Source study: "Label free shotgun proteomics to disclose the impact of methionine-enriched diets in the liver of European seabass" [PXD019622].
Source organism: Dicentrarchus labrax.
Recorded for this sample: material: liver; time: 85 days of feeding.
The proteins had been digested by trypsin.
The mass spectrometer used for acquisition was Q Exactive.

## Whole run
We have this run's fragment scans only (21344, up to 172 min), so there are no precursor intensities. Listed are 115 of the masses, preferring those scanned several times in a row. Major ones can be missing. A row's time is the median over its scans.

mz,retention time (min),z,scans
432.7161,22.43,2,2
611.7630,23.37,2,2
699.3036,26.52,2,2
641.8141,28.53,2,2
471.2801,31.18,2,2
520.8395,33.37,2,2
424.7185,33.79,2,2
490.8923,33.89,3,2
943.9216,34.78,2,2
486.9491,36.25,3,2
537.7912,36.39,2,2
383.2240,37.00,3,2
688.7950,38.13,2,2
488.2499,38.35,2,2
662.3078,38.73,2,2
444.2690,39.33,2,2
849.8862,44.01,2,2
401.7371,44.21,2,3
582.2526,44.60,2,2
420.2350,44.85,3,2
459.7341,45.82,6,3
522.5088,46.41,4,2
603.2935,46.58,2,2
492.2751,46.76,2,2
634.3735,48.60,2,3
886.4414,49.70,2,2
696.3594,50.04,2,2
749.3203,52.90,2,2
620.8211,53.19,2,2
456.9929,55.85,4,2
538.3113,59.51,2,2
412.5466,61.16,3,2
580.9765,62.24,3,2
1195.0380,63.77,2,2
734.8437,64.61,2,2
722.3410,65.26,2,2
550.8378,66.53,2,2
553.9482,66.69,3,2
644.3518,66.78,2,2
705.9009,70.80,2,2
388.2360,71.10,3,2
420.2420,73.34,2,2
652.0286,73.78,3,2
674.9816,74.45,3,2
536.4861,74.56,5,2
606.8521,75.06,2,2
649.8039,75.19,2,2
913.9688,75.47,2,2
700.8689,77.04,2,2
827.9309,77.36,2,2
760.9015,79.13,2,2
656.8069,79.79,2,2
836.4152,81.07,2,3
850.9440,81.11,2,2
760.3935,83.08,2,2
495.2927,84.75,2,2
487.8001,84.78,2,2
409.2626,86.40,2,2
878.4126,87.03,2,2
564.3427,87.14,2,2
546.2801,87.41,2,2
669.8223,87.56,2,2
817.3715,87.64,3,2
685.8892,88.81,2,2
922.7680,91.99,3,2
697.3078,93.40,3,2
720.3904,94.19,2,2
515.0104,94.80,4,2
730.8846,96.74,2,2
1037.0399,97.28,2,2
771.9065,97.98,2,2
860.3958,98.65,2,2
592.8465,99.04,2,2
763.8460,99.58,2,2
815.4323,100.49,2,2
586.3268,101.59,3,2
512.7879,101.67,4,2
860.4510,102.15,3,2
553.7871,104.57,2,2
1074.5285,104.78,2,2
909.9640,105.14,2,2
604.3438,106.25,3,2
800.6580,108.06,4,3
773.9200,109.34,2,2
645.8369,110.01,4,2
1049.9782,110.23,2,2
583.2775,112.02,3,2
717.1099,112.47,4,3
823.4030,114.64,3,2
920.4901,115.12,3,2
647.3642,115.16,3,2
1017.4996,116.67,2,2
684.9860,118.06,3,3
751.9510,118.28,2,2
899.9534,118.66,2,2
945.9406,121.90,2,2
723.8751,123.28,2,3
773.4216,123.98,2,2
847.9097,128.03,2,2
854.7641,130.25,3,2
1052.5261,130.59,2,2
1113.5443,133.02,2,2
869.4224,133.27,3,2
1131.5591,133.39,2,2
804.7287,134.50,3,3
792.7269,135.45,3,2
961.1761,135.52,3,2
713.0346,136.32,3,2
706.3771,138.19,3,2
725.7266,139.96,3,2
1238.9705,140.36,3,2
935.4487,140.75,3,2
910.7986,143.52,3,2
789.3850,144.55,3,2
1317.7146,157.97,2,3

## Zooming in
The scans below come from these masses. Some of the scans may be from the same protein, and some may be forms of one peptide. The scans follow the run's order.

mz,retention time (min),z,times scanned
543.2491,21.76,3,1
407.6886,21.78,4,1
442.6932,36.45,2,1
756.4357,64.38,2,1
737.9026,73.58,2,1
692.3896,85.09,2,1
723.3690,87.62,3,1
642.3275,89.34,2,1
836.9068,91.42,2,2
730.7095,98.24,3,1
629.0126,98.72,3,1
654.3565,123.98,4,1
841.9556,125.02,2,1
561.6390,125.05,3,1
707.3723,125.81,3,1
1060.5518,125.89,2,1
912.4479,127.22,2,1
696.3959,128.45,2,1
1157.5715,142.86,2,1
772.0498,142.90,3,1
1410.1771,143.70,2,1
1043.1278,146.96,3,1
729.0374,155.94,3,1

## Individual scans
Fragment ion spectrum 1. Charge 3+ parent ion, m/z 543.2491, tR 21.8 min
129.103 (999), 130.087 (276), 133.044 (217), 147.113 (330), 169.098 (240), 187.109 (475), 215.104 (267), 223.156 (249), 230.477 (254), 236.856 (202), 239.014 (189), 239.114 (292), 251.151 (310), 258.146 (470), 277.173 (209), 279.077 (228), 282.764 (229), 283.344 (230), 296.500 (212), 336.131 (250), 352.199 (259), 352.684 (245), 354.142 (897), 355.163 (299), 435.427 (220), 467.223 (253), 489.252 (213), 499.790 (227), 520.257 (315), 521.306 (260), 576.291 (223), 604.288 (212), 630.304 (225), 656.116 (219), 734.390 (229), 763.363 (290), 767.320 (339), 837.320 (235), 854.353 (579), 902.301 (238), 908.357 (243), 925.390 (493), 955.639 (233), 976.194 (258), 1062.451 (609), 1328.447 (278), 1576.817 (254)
Best match: VDTHIHASSC(cam)MNQK, 99%
Peak identities: {"129.103": "y1-H2O", "130.087": "y1-NH3", "133.044": "imm. C(cam)", "147.113": "y1", "187.109": "a2", "215.104": "b2", "258.146": "y2-NH3", "336.131": "DTH-H2O internal", "352.199": "THI internal", "354.142": "DTH internal", "467.223": "DTHI internal", "520.257": "y4", "767.320": "y6", "837.320": "y7-NH3", "854.353": "y7", "908.357": "y8-NH3", "925.390": "y8", "1062.451": "y9"}

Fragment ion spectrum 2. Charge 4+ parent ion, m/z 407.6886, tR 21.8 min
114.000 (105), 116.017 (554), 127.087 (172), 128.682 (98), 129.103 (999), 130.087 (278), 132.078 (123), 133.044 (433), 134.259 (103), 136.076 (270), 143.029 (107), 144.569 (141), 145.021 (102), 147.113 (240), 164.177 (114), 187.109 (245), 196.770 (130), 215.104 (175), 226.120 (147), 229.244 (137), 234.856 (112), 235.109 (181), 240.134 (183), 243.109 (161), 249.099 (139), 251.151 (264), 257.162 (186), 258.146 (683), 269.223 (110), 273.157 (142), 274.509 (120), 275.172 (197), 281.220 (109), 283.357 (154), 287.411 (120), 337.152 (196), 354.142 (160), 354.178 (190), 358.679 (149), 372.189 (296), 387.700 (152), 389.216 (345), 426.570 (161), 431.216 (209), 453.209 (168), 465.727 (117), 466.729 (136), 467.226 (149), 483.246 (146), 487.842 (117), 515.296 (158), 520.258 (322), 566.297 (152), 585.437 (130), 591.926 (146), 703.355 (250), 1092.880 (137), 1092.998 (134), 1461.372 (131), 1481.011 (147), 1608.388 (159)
The same neutral mass as scan 1, at another charge and at about the same time. The peaks in common include scan 1's b2, y1 and y4.
Best match: VDTHIHASSC(cam)MNQK, 99%
Peak identities: {"129.103": "y1-H2O", "130.087": "y1-NH3", "133.044": "imm. C(cam)", "147.113": "y1", "187.109": "a2", "215.104": "b2", "257.162": "y2-H2O", "258.146": "y2-NH3", "275.172": "y2", "354.142": "DTH internal", "372.189": "y3-NH3", "387.700": "b7^2", "389.216": "y3", "431.216": "b8^2", "453.209": "b4", "465.727": "b9-H2O^2", "467.226": "DTHI internal", "520.258": "y4", "566.297": "b5", "703.355": "b6"}

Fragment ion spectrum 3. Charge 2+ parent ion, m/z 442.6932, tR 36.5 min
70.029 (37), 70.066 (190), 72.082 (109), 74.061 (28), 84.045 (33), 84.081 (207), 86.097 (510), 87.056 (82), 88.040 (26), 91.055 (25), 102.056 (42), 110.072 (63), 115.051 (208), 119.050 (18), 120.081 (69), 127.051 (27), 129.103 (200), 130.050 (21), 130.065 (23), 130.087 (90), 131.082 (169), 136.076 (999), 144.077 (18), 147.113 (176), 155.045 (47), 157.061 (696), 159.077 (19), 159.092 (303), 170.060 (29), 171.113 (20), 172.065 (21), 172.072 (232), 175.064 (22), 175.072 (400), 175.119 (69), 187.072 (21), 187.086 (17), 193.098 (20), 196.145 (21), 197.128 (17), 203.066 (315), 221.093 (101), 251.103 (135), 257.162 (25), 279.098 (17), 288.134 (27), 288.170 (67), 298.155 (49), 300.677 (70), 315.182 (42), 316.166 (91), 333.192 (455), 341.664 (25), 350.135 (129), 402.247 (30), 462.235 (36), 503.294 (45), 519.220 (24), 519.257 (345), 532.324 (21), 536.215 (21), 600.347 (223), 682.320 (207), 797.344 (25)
Best match: SDYGEWK, 99%
Peak identities: {"84.045": "imm. E-H2O", "84.081": "imm. K-NH3", "88.040": "imm. D", "102.056": "imm. E", "129.103": "y1-H2O", "130.087": "y1-NH3", "136.076": "imm. Y", "147.113": "y1", "159.077": "GE-CO internal", "159.092": "imm. W", "175.072": "a2", "187.072": "GE internal", "193.098": "YG-CO internal", "203.066": "b2", "221.093": "YG internal", "251.103": "DY-CO internal", "279.098": "DY internal", "315.182": "y2-H2O", "316.166": "y2-NH3", "333.192": "y2", "341.664": "y5^2", "350.135": "YGE internal", "462.235": "y3", "519.257": "y4", "536.215": "YGEW internal", "682.320": "y5", "797.344": "y6"}

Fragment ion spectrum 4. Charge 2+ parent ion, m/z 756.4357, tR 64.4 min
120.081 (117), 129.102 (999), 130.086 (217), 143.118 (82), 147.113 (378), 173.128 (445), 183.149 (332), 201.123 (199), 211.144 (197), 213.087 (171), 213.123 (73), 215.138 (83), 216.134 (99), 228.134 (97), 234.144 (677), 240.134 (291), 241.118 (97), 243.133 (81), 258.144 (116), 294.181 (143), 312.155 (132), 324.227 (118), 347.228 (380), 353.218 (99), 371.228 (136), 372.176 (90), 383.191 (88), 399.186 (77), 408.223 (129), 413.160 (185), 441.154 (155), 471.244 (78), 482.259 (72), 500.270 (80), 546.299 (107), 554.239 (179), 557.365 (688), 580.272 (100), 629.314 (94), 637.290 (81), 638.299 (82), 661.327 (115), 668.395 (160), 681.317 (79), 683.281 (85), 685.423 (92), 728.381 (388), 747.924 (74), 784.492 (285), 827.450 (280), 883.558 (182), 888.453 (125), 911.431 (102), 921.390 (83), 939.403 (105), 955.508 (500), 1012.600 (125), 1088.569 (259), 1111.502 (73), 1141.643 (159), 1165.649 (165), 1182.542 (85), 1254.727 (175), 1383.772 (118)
Best match: KELEEVVQPIISK, 99%
Peak identities: {"129.102": "y1-H2O", "130.086": "y1-NH3", "147.113": "y1", "173.128": "IS-CO internal", "183.149": "PI-CO internal", "201.123": "IS internal", "211.144": "PI internal", "215.138": "EL-CO internal", "216.134": "y2-H2O", "228.134": "VQ internal", "234.144": "y2", "240.134": "b2-H2O", "241.118": "b2-NH3", "243.133": "EL internal", "258.144": "b2", "324.227": "PII internal", "347.228": "y3", "353.218": "b3-H2O", "371.228": "b3", "372.176": "ELE internal", "471.244": "LEEV internal", "482.259": "b4-H2O", "500.270": "b4", "557.365": "y5", "629.314": "b5", "668.395": "y6-NH3", "685.423": "y6", "728.381": "b6", "747.924": "p-NH3^2", "784.492": "y7", "827.450": "b7", "883.558": "y8", "955.508": "b8", "1012.600": "y9", "1141.643": "y10", "1165.649": "b10", "1254.727": "y11", "1383.772": "y12"}

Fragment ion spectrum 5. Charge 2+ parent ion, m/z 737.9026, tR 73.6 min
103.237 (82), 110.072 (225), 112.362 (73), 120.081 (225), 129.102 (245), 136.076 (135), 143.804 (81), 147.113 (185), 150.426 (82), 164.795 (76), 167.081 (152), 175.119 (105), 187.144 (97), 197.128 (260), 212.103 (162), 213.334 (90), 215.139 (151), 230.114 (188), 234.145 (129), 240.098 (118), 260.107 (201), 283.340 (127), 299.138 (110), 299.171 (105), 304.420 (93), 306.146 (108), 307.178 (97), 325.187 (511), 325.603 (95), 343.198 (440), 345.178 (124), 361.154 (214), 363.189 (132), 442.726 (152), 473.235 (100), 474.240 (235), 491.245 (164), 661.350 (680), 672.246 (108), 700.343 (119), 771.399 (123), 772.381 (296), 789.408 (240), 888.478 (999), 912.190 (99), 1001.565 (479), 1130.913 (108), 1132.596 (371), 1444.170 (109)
Best match: LTQMIVQGLQESK, 99%
Peak identities: {"129.102": "y1-H2O", "147.113": "y1", "187.144": "a2", "197.128": "b2-H2O", "212.103": "TQ-H2O internal", "215.139": "b2", "230.114": "TQ internal", "234.145": "y2", "260.107": "QM internal", "299.171": "QGL internal", "325.187": "b3-H2O", "343.198": "b3", "345.178": "y3-H2O", "361.154": "TQM internal", "363.189": "y3", "473.235": "y4-H2O", "474.240": "b4", "491.245": "y4", "661.350": "y6", "771.399": "y7-H2O", "772.381": "y7-NH3", "789.408": "y7", "888.478": "y8", "1001.565": "y9", "1132.596": "y10"}

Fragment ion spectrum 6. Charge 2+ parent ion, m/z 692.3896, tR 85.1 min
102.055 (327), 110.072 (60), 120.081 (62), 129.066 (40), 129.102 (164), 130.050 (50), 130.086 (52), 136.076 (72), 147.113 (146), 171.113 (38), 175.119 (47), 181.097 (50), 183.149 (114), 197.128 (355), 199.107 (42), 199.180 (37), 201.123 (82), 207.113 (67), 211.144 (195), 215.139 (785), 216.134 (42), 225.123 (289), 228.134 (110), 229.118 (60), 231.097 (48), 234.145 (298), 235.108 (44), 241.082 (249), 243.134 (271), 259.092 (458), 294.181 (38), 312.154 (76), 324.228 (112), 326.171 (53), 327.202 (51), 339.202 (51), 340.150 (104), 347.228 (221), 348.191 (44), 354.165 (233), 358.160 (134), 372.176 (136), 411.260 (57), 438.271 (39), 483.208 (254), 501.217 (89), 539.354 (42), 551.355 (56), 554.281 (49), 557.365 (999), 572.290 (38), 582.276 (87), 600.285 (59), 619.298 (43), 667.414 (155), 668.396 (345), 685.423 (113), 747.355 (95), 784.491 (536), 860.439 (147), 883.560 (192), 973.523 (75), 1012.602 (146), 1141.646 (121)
Relative to scan 4, this peptide measures about 128.09 Da lighter. Recurring here: scan 4's y2, y3, y5, y6, y7, y8, y9 and y10. Moved by the same mass: scan 4's b3 to 243.134 (b2 here), b4 to 372.176 (b3 here), b5 to 501.217 (b4 here), b6 to 600.285 (b5 here).
Best match: ELEEVVQPIISK, 99%
Peak identities: {"102.055": "a1", "129.102": "y1-H2O", "130.086": "y1-NH3", "147.113": "y1", "183.149": "PI-CO internal", "201.123": "IS internal", "211.144": "PI internal", "215.139": "a2", "216.134": "y2-H2O", "225.123": "b2-H2O", "228.134": "VQ internal", "229.118": "EV internal", "231.097": "EE-CO internal", "234.145": "y2", "241.082": "EE-H2O internal", "243.134": "b2", "259.092": "EE internal", "324.228": "PII internal", "327.202": "VVQ internal", "339.202": "QPI internal", "340.150": "EEV-H2O internal", "347.228": "y3", "354.165": "b3-H2O", "358.160": "EEV internal", "372.176": "b3", "411.260": "PIIS internal", "438.271": "VQPI internal", "483.208": "b4-H2O", "501.217": "b4", "539.354": "y5-H2O", "557.365": "y5", "572.290": "a5", "582.276": "b5-H2O", "600.285": "b5", "667.414": "y6-H2O", "668.396": "y6-NH3", "685.423": "y6", "784.491": "y7", "883.560": "y8", "1012.602": "y9", "1141.646": "y10"}
Apparently also in the isolation window: VDPTILQAMNQR (2+), giving y1 175.119, b3 312.154, y5 619.298, y6 747.355, y7 860.439, y8 973.523

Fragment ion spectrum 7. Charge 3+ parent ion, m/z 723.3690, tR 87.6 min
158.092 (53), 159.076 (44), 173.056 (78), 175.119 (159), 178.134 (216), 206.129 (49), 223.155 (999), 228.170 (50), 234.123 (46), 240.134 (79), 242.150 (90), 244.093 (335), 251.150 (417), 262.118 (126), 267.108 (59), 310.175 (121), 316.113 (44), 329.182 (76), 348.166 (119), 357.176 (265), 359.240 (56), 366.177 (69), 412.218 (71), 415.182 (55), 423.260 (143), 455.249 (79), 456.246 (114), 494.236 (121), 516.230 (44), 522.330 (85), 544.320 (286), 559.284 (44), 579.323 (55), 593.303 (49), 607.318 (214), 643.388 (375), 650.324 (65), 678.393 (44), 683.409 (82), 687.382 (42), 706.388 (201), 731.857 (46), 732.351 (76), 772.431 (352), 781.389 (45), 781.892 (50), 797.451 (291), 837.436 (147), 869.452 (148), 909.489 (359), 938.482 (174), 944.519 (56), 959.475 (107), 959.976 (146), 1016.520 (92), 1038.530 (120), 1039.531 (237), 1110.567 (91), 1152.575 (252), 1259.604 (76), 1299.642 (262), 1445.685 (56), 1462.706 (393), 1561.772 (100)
Best match: HIDGALVYFNEHEVGQALR, 99%
Peak identities: {"158.092": "y1-NH3", "173.056": "DG internal", "175.119": "y1", "223.155": "a2", "234.123": "FN-CO internal", "242.150": "GAL internal", "244.093": "NE internal", "251.150": "b2", "262.118": "FN internal", "267.108": "EH internal", "348.166": "b3-H2O", "357.176": "IDGA internal", "359.240": "y3", "366.177": "b3", "455.249": "y8^2", "494.236": "b5", "544.320": "y5", "579.323": "a6", "607.318": "b6", "643.388": "y6", "650.324": "y11^2", "678.393": "a7", "706.388": "b7", "731.857": "y12^2", "772.431": "y7", "781.389": "y13^2", "781.892": "y13^2 13C", "869.452": "b8", "909.489": "y8", "959.475": "y17^2", "959.976": "y17^2 13C", "1016.520": "b9", "1038.530": "y9", "1152.575": "y10", "1259.604": "b11", "1299.642": "y11", "1445.685": "y12-NH3", "1462.706": "y12", "1561.772": "y13"}

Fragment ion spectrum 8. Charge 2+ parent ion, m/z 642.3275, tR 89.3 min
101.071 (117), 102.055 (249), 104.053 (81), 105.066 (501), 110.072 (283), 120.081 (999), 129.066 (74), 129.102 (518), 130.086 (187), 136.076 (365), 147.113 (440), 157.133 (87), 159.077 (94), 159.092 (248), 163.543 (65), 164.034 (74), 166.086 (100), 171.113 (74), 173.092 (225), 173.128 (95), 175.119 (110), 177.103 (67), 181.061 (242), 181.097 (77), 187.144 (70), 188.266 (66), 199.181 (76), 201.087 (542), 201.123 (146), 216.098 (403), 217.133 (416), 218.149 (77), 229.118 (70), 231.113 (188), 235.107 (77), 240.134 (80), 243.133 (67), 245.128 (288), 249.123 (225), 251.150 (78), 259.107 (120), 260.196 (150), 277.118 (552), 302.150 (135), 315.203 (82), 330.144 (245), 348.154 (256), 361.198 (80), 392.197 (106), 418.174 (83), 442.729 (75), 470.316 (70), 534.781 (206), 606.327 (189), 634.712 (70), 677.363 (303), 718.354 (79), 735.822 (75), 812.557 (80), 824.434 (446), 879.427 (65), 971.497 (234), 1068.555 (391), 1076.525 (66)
Best match: SQPFFASC(cam)VLK, 99%
Peak identities: {"101.071": "imm. Q", "120.081": "imm. F", "129.102": "y1-H2O", "130.086": "y1-NH3", "147.113": "y1", "216.098": "b2", "260.196": "y2", "392.197": "PFF internal", "418.174": "ASC(cam)V internal", "534.781": "y9^2", "606.327": "y5", "677.363": "y6", "824.434": "y7", "971.497": "y8", "1068.555": "y9"}

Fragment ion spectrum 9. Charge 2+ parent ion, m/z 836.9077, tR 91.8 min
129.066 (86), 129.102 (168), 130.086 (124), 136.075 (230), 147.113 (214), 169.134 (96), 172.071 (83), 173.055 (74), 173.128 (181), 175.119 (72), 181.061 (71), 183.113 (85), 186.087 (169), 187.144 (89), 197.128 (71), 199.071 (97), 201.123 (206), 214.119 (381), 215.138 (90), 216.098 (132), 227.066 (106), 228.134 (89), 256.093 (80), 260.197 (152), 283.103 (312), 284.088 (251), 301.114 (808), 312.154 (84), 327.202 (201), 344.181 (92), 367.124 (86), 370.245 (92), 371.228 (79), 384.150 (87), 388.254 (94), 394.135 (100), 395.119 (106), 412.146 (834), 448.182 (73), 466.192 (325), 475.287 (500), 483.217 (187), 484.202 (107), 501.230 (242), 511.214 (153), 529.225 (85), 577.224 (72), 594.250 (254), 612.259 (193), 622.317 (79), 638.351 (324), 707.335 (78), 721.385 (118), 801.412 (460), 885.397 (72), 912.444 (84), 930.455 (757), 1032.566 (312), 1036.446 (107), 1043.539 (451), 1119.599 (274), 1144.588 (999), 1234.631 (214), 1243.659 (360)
Best match: no peptide assigned

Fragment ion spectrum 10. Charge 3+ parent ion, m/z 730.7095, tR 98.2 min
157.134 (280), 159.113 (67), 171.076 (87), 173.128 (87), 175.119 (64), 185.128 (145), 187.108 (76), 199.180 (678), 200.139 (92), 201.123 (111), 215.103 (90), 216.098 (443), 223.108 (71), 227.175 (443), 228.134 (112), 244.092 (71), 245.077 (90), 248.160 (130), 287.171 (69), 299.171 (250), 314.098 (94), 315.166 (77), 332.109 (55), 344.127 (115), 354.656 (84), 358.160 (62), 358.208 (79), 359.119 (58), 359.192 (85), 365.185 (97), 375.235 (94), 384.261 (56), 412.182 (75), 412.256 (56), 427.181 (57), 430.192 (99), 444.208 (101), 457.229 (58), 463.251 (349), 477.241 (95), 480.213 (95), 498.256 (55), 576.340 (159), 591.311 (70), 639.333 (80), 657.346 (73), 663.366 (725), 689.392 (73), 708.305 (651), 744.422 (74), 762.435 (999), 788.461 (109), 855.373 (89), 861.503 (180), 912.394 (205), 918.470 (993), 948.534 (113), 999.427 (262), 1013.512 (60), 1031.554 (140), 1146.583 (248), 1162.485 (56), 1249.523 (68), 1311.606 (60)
Best match: LIVDESINEDNSVVSLSQTK, 99%
Peak identities: {"199.180": "a2", "227.175": "b2", "248.160": "y2", "314.098": "DES-H2O internal", "315.166": "SIN internal", "332.109": "DES internal", "358.208": "y3-H2O", "359.119": "NED internal", "359.192": "y3-NH3", "444.208": "ESIN internal", "457.229": "IVDE internal", "463.251": "y4", "576.340": "y5", "639.333": "b6-H2O", "657.346": "b6", "663.366": "y6", "744.422": "y7-H2O", "762.435": "y7", "861.503": "y8", "948.534": "y9", "1013.512": "b9", "1311.606": "b12-H2O"}

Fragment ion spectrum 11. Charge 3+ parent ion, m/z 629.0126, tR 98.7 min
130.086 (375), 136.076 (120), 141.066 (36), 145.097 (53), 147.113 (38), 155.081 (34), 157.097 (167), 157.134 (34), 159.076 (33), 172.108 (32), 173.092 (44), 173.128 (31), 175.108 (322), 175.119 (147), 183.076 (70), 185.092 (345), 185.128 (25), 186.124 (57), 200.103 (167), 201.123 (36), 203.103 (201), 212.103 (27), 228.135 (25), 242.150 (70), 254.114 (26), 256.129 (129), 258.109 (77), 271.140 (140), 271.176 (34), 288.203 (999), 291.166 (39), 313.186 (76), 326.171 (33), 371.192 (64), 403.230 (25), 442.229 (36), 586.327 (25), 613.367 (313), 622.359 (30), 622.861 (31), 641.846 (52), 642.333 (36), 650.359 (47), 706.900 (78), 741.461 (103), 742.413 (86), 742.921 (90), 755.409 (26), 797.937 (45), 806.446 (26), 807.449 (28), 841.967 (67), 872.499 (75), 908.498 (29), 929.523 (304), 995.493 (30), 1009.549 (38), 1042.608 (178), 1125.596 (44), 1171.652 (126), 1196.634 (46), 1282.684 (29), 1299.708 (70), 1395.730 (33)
Best match: TTAQALQELGMKPLDLR, 99%
Peak identities: {"145.097": "TA-CO internal", "155.081": "TA-H2O internal", "157.134": "AL-CO internal", "172.108": "AQ-CO internal", "173.092": "TA internal", "175.108": "a2", "175.119": "y1", "185.092": "b2-H2O", "185.128": "AL internal", "200.103": "AQ internal", "203.103": "b2", "242.150": "LQ internal", "256.129": "b3-H2O", "258.109": "QE internal", "271.140": "AQA internal", "271.176": "y2-NH3", "288.203": "y2", "313.186": "QAL internal", "326.171": "PLD internal", "371.192": "LQE internal", "403.230": "y3", "442.229": "ALQE internal", "613.367": "y5", "641.846": "y11-NH3^2", "650.359": "y11^2", "706.900": "y12^2", "741.461": "y6", "742.413": "y13^2", "742.921": "y13^2 13C", "797.937": "y14-NH3^2", "806.446": "y14^2", "841.967": "y15^2", "872.499": "y7", "929.523": "y8", "1042.608": "y9", "1171.652": "y10", "1282.684": "y11-NH3", "1299.708": "y11"}

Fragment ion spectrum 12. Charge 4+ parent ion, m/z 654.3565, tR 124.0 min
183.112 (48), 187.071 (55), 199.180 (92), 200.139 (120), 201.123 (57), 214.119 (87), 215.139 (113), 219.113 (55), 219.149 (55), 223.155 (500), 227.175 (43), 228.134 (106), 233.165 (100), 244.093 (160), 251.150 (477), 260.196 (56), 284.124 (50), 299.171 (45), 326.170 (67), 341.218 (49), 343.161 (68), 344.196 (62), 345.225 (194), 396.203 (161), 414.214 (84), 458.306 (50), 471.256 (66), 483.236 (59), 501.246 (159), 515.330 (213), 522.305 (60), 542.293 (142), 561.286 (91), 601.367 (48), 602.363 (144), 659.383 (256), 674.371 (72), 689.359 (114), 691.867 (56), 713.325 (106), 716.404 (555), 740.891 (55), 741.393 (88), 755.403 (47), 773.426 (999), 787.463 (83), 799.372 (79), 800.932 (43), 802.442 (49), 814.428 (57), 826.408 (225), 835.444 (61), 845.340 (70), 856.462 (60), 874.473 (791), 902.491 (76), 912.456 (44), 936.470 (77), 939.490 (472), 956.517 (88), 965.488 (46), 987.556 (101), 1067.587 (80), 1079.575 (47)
Best match: HIYSPDLLKDQVAFITGGGSGIGLR, 99%
Peak identities: {"199.180": "LL-CO internal", "200.139": "QV-CO internal", "215.139": "IT internal", "219.113": "AF internal", "223.155": "a2", "227.175": "LL internal", "228.134": "QV internal", "244.093": "DQ internal", "251.150": "b2", "299.171": "QVA internal", "326.170": "PDL internal", "341.218": "GIGL internal", "343.161": "DQV internal", "345.225": "y3", "396.203": "b3-H2O", "414.214": "b3", "458.306": "y4", "471.256": "KDQV internal", "483.236": "b4-H2O", "501.246": "b4", "515.330": "y5", "602.363": "y6", "659.383": "y7", "713.325": "b6", "716.404": "y8", "740.891": "b13^2", "741.393": "b13^2 13C", "773.426": "y9", "814.428": "b14^2", "826.408": "b7", "856.462": "y10-H2O", "874.473": "y10", "939.490": "b8", "987.556": "y11", "1067.587": "b9"}

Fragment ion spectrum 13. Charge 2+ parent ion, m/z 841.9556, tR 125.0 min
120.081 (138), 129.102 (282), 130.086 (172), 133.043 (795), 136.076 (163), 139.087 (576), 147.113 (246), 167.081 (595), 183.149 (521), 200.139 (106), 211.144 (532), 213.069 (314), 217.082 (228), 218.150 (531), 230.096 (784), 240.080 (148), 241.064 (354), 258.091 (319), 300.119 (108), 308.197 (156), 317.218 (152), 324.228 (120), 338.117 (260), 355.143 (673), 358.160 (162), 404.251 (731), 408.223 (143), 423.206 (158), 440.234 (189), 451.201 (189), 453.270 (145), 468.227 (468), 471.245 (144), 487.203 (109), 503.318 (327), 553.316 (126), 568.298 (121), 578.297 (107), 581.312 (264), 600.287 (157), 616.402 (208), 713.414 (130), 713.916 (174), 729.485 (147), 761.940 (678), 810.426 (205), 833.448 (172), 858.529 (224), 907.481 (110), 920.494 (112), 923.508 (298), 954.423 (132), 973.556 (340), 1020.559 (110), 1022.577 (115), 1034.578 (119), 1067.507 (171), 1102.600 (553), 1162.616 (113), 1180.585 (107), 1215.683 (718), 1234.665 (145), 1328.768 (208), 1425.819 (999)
Best match: C(cam)PPLLEDELLVSVAK, 99%
Peak identities: {"129.102": "y1-H2O", "130.086": "y1-NH3", "133.043": "a1", "147.113": "y1", "183.149": "PL-CO internal", "200.139": "y2-H2O", "211.144": "PL internal", "218.150": "y2", "230.096": "a2", "240.080": "b2-H2O", "258.091": "b2", "308.197": "PPL internal", "317.218": "y3", "324.228": "PLL internal", "355.143": "b3", "358.160": "LED internal", "404.251": "y4", "440.234": "a4", "453.270": "PLLE internal", "468.227": "b4", "471.245": "LLED internal", "487.203": "LEDE internal", "503.318": "y5", "553.316": "a5", "568.298": "PLLED internal", "581.312": "b5", "616.402": "y6", "713.414": "y13^2", "713.916": "y13^2 13C", "729.485": "y7", "761.940": "y14^2", "833.448": "p-NH3^2", "858.529": "y8", "954.423": "b8", "973.556": "y9", "1067.507": "b9", "1102.600": "y10", "1180.585": "b10", "1215.683": "y11", "1328.768": "y12", "1425.819": "y13"}

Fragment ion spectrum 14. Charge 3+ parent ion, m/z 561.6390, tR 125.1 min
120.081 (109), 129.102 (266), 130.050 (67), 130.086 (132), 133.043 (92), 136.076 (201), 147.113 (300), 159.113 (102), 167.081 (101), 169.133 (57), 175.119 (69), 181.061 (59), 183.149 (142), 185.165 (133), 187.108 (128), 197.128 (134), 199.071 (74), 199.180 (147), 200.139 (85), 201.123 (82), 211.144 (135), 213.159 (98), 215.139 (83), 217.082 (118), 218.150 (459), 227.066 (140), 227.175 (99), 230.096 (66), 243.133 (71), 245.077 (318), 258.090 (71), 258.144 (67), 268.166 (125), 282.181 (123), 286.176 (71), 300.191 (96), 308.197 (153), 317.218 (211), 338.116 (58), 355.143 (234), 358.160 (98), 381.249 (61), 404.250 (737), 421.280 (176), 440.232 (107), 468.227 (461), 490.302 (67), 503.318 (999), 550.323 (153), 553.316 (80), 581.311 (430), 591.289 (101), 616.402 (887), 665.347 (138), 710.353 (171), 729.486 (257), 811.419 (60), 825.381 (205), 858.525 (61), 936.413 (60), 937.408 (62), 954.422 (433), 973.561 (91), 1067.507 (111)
The same neutral mass as scan 13, in a different charge state and at about the same time. Shared peaks include scan 13's y2, y3, y4, y5, y6, y7, y8 and y9.
Best match: C(cam)PPLLEDELLVSVAK, 98%
Peak identities: {"129.102": "y1-H2O", "130.086": "y1-NH3", "133.043": "a1", "147.113": "y1", "159.113": "y3^2", "183.149": "PL-CO internal", "185.165": "LV-CO internal", "187.108": "VS internal", "199.180": "LL-CO internal", "200.139": "y2-H2O", "201.123": "y2-NH3", "211.144": "PL internal", "213.159": "LV internal", "215.139": "LE-CO internal", "217.082": "ED-CO internal", "218.150": "y2", "227.066": "ED-H2O internal", "227.175": "LL internal", "230.096": "a2", "243.133": "LE internal", "245.077": "ED internal", "258.090": "b2", "258.144": "SVA internal", "268.166": "VSV-H2O internal", "286.176": "VSV internal", "300.191": "y3-NH3", "308.197": "PPL internal", "317.218": "y3", "355.143": "b3", "358.160": "LED internal", "404.250": "y4", "421.280": "PPLL internal", "440.232": "a4", "468.227": "b4", "503.318": "y5", "550.323": "PPLLE internal", "553.316": "a5", "581.311": "b5", "616.402": "y6", "665.347": "PPLLED internal", "710.353": "b6", "729.486": "y7", "825.381": "b7", "858.525": "y8", "936.413": "b8-H2O", "937.408": "b8-H2O 13C", "954.422": "b8", "973.561": "y9", "1067.507": "b9"}

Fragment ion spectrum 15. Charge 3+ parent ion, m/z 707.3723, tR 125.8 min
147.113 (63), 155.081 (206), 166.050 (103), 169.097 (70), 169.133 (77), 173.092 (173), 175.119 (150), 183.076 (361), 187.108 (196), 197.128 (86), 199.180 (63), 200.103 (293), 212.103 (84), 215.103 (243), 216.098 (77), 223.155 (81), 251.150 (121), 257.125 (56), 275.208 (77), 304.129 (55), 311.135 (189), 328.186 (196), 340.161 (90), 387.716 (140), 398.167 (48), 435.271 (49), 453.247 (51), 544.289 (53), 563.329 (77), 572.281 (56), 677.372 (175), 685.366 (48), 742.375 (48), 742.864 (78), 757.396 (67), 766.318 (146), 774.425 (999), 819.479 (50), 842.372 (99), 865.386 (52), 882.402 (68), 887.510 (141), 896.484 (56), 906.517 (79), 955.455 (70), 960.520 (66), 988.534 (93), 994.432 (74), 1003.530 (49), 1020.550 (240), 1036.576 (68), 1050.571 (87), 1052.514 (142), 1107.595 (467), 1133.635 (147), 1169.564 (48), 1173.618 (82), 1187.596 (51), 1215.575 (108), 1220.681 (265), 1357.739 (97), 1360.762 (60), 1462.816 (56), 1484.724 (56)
Best match: EAQSSFLHLGYLPNQLFR, 99%
Peak identities: {"173.092": "a2", "175.119": "y1", "183.076": "b2-H2O", "200.103": "AQ internal", "212.103": "PN internal", "216.098": "QS internal", "223.155": "LH-CO internal", "251.150": "LH internal", "311.135": "b3-H2O", "340.161": "PNQ internal", "387.716": "y6^2", "398.167": "b4-H2O", "435.271": "y3", "453.247": "LPNQ internal", "563.329": "y4", "677.372": "y5", "757.396": "y6-NH3", "774.425": "y6", "882.402": "b8-H2O", "887.510": "y7", "896.484": "y15^2", "1050.571": "y8", "1052.514": "b10-H2O", "1107.595": "y9", "1215.575": "b11-H2O", "1220.681": "y10", "1357.739": "y11"}

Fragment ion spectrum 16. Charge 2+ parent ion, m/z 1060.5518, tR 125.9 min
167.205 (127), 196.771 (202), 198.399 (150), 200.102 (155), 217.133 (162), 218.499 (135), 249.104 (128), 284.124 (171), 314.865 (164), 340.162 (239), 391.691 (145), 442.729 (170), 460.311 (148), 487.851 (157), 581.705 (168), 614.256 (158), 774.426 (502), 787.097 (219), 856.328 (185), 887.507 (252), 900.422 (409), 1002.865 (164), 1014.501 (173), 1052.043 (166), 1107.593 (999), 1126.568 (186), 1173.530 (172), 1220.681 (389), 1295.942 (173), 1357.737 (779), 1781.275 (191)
Same neutral mass as scan 15, in a different charge state and at about the same time. The peaks in common include scan 15's y6, y7, y9, y10 and y11.
Best match: EAQSSFLHLGYLPNQLFR, 90%
Peak identities: {"200.102": "AQ internal", "340.162": "PNQ internal", "774.426": "y6", "887.507": "y7", "900.422": "b8", "1052.043": "p-NH3^2", "1107.593": "y9", "1220.681": "y10", "1357.737": "y11"}

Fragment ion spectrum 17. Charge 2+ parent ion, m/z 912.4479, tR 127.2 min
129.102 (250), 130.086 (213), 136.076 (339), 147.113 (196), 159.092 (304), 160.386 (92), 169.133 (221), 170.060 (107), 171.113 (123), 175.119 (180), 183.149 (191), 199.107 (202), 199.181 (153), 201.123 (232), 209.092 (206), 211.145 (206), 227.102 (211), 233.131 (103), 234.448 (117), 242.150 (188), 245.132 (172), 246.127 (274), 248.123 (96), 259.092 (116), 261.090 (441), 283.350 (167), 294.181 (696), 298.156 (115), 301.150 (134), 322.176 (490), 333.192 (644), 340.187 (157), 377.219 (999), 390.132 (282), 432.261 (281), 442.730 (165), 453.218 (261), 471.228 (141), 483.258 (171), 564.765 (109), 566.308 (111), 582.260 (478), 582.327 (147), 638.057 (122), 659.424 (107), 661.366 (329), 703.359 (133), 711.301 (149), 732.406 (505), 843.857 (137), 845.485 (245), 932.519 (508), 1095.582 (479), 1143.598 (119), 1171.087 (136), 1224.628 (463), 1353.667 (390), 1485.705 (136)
Best match: EPLMEEYSIATQVWK, 99%
Peak identities: {"129.102": "y1-H2O", "130.086": "y1-NH3", "136.076": "imm. Y", "147.113": "y1", "159.092": "imm. W", "183.149": "PL-CO internal", "199.107": "a2", "201.123": "SI internal", "209.092": "b2-H2O", "211.145": "PL internal", "227.102": "b2", "245.132": "LM internal", "259.092": "EE internal", "261.090": "ME internal", "301.150": "ATQ internal", "322.176": "b3-H2O", "333.192": "y2", "340.187": "b3", "390.132": "MEE internal", "432.261": "y3", "453.218": "b4-H2O", "471.228": "b4", "582.260": "b5-H2O", "661.366": "y5", "711.301": "b6-H2O", "732.406": "y6", "845.485": "y7", "932.519": "y8", "1095.582": "y9", "1224.628": "y10", "1353.667": "y11"}

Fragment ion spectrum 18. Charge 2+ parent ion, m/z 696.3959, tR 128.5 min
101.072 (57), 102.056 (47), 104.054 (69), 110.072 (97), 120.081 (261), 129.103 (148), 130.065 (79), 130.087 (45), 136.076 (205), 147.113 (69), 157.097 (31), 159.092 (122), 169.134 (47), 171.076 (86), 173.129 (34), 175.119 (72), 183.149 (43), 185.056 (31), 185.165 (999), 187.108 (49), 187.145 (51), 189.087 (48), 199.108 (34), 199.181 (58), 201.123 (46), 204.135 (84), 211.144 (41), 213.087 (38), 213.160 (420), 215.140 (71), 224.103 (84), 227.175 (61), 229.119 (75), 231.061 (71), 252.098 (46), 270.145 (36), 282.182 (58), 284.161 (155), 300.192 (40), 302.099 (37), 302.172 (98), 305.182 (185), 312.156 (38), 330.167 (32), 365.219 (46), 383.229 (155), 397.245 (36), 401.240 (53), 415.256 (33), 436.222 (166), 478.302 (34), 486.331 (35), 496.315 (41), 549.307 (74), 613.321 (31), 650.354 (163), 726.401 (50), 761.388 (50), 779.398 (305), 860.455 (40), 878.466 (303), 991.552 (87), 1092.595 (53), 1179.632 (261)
Best match: LVSTLVETLMTGK, 99%
Peak identities: {"102.056": "imm. E", "104.054": "imm. M", "129.103": "y1-H2O", "130.087": "y1-NH3", "147.113": "y1", "171.076": "ST-H2O internal", "185.165": "a2", "187.108": "y2-NH3", "187.145": "TL-CO internal", "189.087": "ST internal", "201.123": "VE-CO internal", "204.135": "y2", "213.160": "b2", "215.140": "TL internal", "229.119": "VE internal", "282.182": "b3-H2O", "284.161": "STL-H2O internal", "300.192": "b3", "302.172": "STL internal", "305.182": "y3", "312.156": "VET-H2O internal", "330.167": "VET internal", "383.229": "b4-H2O", "401.240": "b4", "436.222": "y4", "496.315": "b5-H2O", "549.307": "y5", "650.354": "y6", "761.388": "y7-H2O", "779.398": "y7", "860.455": "y8-H2O", "878.466": "y8", "991.552": "y9", "1092.595": "y10", "1179.632": "y11"}

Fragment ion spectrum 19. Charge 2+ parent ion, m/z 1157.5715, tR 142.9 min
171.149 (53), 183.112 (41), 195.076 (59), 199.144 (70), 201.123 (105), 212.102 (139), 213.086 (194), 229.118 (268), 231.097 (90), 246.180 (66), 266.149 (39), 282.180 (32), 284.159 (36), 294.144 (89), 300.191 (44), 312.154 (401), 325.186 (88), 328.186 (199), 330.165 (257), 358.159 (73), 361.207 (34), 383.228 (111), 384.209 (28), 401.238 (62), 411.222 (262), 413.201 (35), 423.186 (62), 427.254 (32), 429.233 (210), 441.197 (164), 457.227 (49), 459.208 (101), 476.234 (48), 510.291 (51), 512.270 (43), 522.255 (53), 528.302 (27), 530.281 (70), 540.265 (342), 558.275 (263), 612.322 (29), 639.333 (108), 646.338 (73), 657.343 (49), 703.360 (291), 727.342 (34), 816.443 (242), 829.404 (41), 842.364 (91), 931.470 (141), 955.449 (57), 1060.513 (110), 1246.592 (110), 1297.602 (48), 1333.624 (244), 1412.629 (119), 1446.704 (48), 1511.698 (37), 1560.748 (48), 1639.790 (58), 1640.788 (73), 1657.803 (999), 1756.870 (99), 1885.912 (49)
Best match: ETVVEVPNISWEDIGGLDDVK, 99%
Peak identities: {"171.149": "VV-CO internal", "183.112": "TV-H2O internal", "199.144": "VV internal", "201.123": "TV internal", "212.102": "PN internal", "213.086": "b2-H2O", "229.118": "VE internal", "231.097": "b2", "246.180": "y2", "282.180": "TVV-H2O internal", "300.191": "TVV internal", "312.154": "b3-H2O", "325.186": "PNI internal", "328.186": "VVE internal", "330.165": "b3", "358.159": "EDI internal", "361.207": "y3", "401.238": "a4", "411.222": "b4-H2O", "427.254": "VVEV internal", "429.233": "b4", "459.208": "y4-NH3", "476.234": "y4", "530.281": "a5", "540.265": "b5-H2O", "558.275": "b5", "639.333": "b6-H2O", "646.338": "y6", "657.343": "b6", "703.360": "y7", "727.342": "PNISWE internal", "816.443": "y8", "829.404": "y15^2", "931.470": "y9", "1060.513": "y10", "1246.592": "y11", "1333.624": "y12", "1446.704": "y13", "1560.748": "y14", "1639.790": "y15-H2O", "1640.788": "y15-NH3", "1657.803": "y15", "1756.870": "y16", "1885.912": "y17"}

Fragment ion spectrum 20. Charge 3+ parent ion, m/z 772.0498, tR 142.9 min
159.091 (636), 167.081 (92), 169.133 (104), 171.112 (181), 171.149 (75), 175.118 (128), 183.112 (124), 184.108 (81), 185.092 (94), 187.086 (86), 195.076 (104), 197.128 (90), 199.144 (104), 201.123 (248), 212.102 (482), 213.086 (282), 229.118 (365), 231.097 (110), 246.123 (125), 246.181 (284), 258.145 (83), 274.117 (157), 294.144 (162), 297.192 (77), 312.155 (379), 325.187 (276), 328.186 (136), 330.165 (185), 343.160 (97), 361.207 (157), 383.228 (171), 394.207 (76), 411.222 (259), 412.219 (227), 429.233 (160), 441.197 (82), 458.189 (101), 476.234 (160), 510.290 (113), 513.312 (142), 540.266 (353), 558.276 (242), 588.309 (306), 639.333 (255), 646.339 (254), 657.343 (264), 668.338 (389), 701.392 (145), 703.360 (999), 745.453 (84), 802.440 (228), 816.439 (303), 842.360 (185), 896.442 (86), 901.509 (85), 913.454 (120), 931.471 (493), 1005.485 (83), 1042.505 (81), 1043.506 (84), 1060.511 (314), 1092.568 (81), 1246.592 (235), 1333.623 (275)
Same neutral mass as scan 19, in a different charge state and at about the same time. Shared peaks include scan 19's y4, y6, y7, y8, y9, y10, y11 and y12.
Best match: ETVVEVPNISWEDIGGLDDVK, 99%
Peak identities: {"159.091": "imm. W", "169.133": "VP-CO internal", "171.112": "IG internal", "171.149": "VV-CO internal", "183.112": "TV-H2O internal", "184.108": "PN-CO internal", "197.128": "VP internal", "199.144": "VV internal", "201.123": "TV internal", "212.102": "PN internal", "213.086": "b2-H2O", "229.118": "VE internal", "231.097": "b2", "246.123": "SW-CO internal", "246.181": "y2", "274.117": "SW internal", "312.155": "b3-H2O", "325.187": "PNI internal", "328.186": "VVE internal", "330.165": "b3", "343.160": "DIGG internal", "361.207": "y3", "411.222": "b4-H2O", "412.219": "PNIS internal", "429.233": "b4", "476.234": "y4", "540.266": "b5-H2O", "558.276": "b5", "639.333": "b6-H2O", "646.339": "y6", "657.343": "b6", "703.360": "y7", "816.439": "y8", "913.454": "y9-H2O", "931.471": "y9", "1042.505": "y10-H2O", "1043.506": "y10-H2O 13C", "1060.511": "y10", "1246.592": "y11", "1333.623": "y12"}

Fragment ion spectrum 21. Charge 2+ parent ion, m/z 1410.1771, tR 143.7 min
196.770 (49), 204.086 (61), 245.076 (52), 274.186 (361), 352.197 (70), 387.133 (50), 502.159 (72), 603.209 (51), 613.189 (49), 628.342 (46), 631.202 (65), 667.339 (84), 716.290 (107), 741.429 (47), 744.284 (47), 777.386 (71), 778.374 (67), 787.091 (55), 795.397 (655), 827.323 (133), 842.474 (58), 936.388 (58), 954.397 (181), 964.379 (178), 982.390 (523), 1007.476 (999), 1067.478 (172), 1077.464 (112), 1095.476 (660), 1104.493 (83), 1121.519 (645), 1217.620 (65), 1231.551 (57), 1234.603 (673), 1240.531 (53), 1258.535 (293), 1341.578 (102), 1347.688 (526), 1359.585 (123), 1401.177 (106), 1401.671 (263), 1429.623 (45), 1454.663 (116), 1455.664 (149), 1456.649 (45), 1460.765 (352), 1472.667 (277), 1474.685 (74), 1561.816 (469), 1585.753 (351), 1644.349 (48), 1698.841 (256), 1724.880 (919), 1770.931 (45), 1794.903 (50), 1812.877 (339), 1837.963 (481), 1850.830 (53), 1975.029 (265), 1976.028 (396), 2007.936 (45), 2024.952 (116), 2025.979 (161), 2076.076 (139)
Best match: C(pyrocam)KDDELTHLYTLILNPDQTYEVR, 70%
Peak identities: {"245.076": "DE internal", "274.186": "y2", "352.197": "LTH internal", "387.133": "b3", "502.159": "b4", "603.209": "a5", "613.189": "b5-H2O", "631.202": "b5", "667.339": "y5", "716.290": "a6", "744.284": "b6", "777.386": "y6-H2O", "778.374": "y6-NH3", "795.397": "y6", "827.323": "b7-H2O", "954.397": "a8", "964.379": "b8-H2O", "982.390": "b8", "1007.476": "y8", "1067.478": "a9", "1077.464": "b9-H2O", "1095.476": "b9", "1104.493": "y9-NH3", "1121.519": "y9", "1234.603": "y10", "1240.531": "b10-H2O", "1258.535": "b10", "1341.578": "b11-H2O", "1347.688": "y11", "1359.585": "b11", "1401.177": "p-H2O^2", "1401.671": "p-NH3^2", "1454.663": "b12-H2O", "1455.664": "b12-H2O 13C", "1460.765": "y12", "1472.667": "b12", "1561.816": "y13", "1585.753": "b13", "1698.841": "b14", "1724.880": "y14", "1812.877": "b15", "1837.963": "y15", "1975.029": "y16", "1976.028": "y16 13C", "2007.936": "b17-NH3", "2024.952": "b17", "2076.076": "y17"}

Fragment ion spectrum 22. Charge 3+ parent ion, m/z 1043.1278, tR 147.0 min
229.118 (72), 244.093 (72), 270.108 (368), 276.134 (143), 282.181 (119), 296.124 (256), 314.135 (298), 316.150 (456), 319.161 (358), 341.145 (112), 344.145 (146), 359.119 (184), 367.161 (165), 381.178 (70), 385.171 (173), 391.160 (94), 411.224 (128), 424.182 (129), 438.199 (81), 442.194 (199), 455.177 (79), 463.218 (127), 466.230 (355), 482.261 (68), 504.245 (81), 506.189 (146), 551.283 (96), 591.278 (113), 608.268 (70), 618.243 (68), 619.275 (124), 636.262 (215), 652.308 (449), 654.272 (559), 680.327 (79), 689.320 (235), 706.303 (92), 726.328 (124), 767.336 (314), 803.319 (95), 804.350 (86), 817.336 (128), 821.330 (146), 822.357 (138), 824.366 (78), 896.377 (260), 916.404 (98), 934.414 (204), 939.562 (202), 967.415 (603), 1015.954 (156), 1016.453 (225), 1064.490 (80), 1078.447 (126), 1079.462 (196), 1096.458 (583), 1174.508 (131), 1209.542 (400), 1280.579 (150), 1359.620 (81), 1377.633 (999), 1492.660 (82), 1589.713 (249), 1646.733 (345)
Best match: SDLFQDDLYPDTAGPDPALEAEDWFDGK, 99%
Peak identities: {"229.118": "DL internal", "244.093": "QD internal", "270.108": "GPD internal", "276.134": "FQ internal", "282.181": "PAL internal", "296.124": "PDT-H2O internal", "314.135": "PDT internal", "316.150": "b3", "319.161": "y3", "341.145": "AGPD internal", "344.145": "DDL internal", "359.119": "QDD internal", "367.161": "GPDP internal", "381.178": "PDPA internal", "385.171": "PDTA internal", "391.160": "FQD internal", "411.224": "PALE internal", "442.194": "PDTAG internal", "463.218": "b4", "466.230": "y4", "482.261": "PALEA internal", "504.245": "DLFQ internal", "506.189": "FQDD internal", "591.278": "b5", "652.308": "y5", "689.320": "y12^2", "706.303": "b6", "767.336": "y6", "803.319": "b7-H2O", "821.330": "b7", "896.377": "y7", "916.404": "b8-H2O", "934.414": "b8", "967.415": "y8", "1015.954": "y19^2", "1016.453": "y19^2 13C", "1078.447": "y9-H2O", "1079.462": "b9-H2O", "1096.458": "y9", "1209.542": "y10", "1280.579": "y11", "1359.620": "y12-H2O", "1377.633": "y12", "1492.660": "y13", "1589.713": "y14", "1646.733": "y15"}

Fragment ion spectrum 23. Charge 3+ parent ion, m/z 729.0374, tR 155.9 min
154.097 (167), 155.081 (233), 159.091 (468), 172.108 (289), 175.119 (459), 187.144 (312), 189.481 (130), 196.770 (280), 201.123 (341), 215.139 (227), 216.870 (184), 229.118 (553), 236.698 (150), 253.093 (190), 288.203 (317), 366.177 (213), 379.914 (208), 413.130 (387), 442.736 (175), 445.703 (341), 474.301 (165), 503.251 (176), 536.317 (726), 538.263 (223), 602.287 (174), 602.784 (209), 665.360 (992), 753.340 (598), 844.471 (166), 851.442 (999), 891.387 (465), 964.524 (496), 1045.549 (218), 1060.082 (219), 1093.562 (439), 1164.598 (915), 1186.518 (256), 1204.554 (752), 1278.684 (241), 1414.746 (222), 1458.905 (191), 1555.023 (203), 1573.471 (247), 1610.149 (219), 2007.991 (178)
Best match: QADDLIDHLAEIWETLFR, 90%
Peak identities: {"159.091": "imm. W", "172.108": "a2", "175.119": "y1", "187.144": "TL-CO internal", "201.123": "DL-CO internal", "215.139": "TL internal", "229.118": "DL internal", "253.093": "DH internal", "366.177": "IDH internal", "413.130": "b4-NH3", "445.703": "b8-H2O^2", "536.317": "y4", "602.287": "b11-H2O^2", "602.784": "b11-NH3^2", "665.360": "y5", "753.340": "b7-H2O", "851.442": "y6", "891.387": "b8-NH3", "964.524": "y7", "1093.562": "y8", "1164.598": "y9", "1204.554": "b11-NH3", "1414.746": "y11"}

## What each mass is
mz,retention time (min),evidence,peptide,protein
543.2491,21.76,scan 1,VDTHIHASSC(cam)MNQK,ampd2a
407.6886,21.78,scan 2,VDTHIHASSC(cam)MNQK,ampd2a
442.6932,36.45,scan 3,SDYGEWK,CALR
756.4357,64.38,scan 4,KELEEVVQPIISK,hspa5
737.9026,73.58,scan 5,LTQMIVQGLQESK,sec63
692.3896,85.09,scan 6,ELEEVVQPIISK,hspa5
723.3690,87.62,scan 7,HIDGALVYFNEHEVGQALR,NADP-dependent oxidoreductase domain-containing protein (A0A8C4FD51)
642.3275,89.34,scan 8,SQPFFASC(cam)VLK,ddx1
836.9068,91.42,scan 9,unassigned,-
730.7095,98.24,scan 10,LIVDESINEDNSVVSLSQTK,vcp
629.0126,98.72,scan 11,TTAQALQELGMKPLDLR,ampd2a
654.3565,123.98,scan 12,HIYSPDLLKDQVAFITGGGSGIGLR,decr2
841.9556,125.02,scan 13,C(cam)PPLLEDELLVSVAK,NADP-dependent oxidoreductase domain-containing protein (A0A8C4FD51)
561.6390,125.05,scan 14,C(cam)PPLLEDELLVSVAK,NADP-dependent oxidoreductase domain-containing protein (A0A8C4FD51)
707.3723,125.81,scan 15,EAQSSFLHLGYLPNQLFR,ddx1
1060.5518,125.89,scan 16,EAQSSFLHLGYLPNQLFR,ddx1
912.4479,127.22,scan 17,EPLMEEYSIATQVWK,ampd2a
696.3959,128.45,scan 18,LVSTLVETLMTGK,ecpas
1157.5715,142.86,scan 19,ETVVEVPNISWEDIGGLDDVK,vcp
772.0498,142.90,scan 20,ETVVEVPNISWEDIGGLDDVK,vcp
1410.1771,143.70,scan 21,C(pyrocam)KDDELTHLYTLILNPDQTYEVR (uncertain),"CALR, if the peptide is right"
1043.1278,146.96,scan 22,SDLFQDDLYPDTAGPDPALEAEDWFDGK,coro1ca
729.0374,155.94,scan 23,QADDLIDHLAEIWETLFR,ecpas

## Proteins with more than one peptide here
- Scans 1, 2, 11 and 17: 3 peptides of AMP deaminase (ampd2a, A0A8C4I0F2). These scans cover residues 332-348, 482-495 and 841-855 of its 948 residues.
- Scans 4 and 6: 2 peptides of Endoplasmic reticulum chaperone BIP (hspa5, A0A8C4DJ82). These scans cover residues 622-634 of its 657 residues.
- Scans 7, 13 and 14: 2 peptides of NADP-dependent oxidoreductase domain-containing protein (A0A8C4FD51). These scans cover residues 49-67 and 233-247 of its 324 residues.
- Scans 8, 15 and 16: 2 peptides of ATP-dependent RNA helicase (ddx1, A0A8C4F2C2). These scans cover residues 224-234 and 721-738 of its 740 residues.
- Scans 10, 19 and 20: 2 peptides of Transitional endoplasmic reticulum ATPase (vcp, A0A8C4HW56). These scans cover residues 39-58 and 479-499 of its 819 residues.
- Scans 18 and 23: 2 peptides of Proteasome-associated protein ECM29 homolog (ecpas, A0A8P4G7D9). These scans cover residues 1022-1034 and 1192-1209 of its 1848 residues.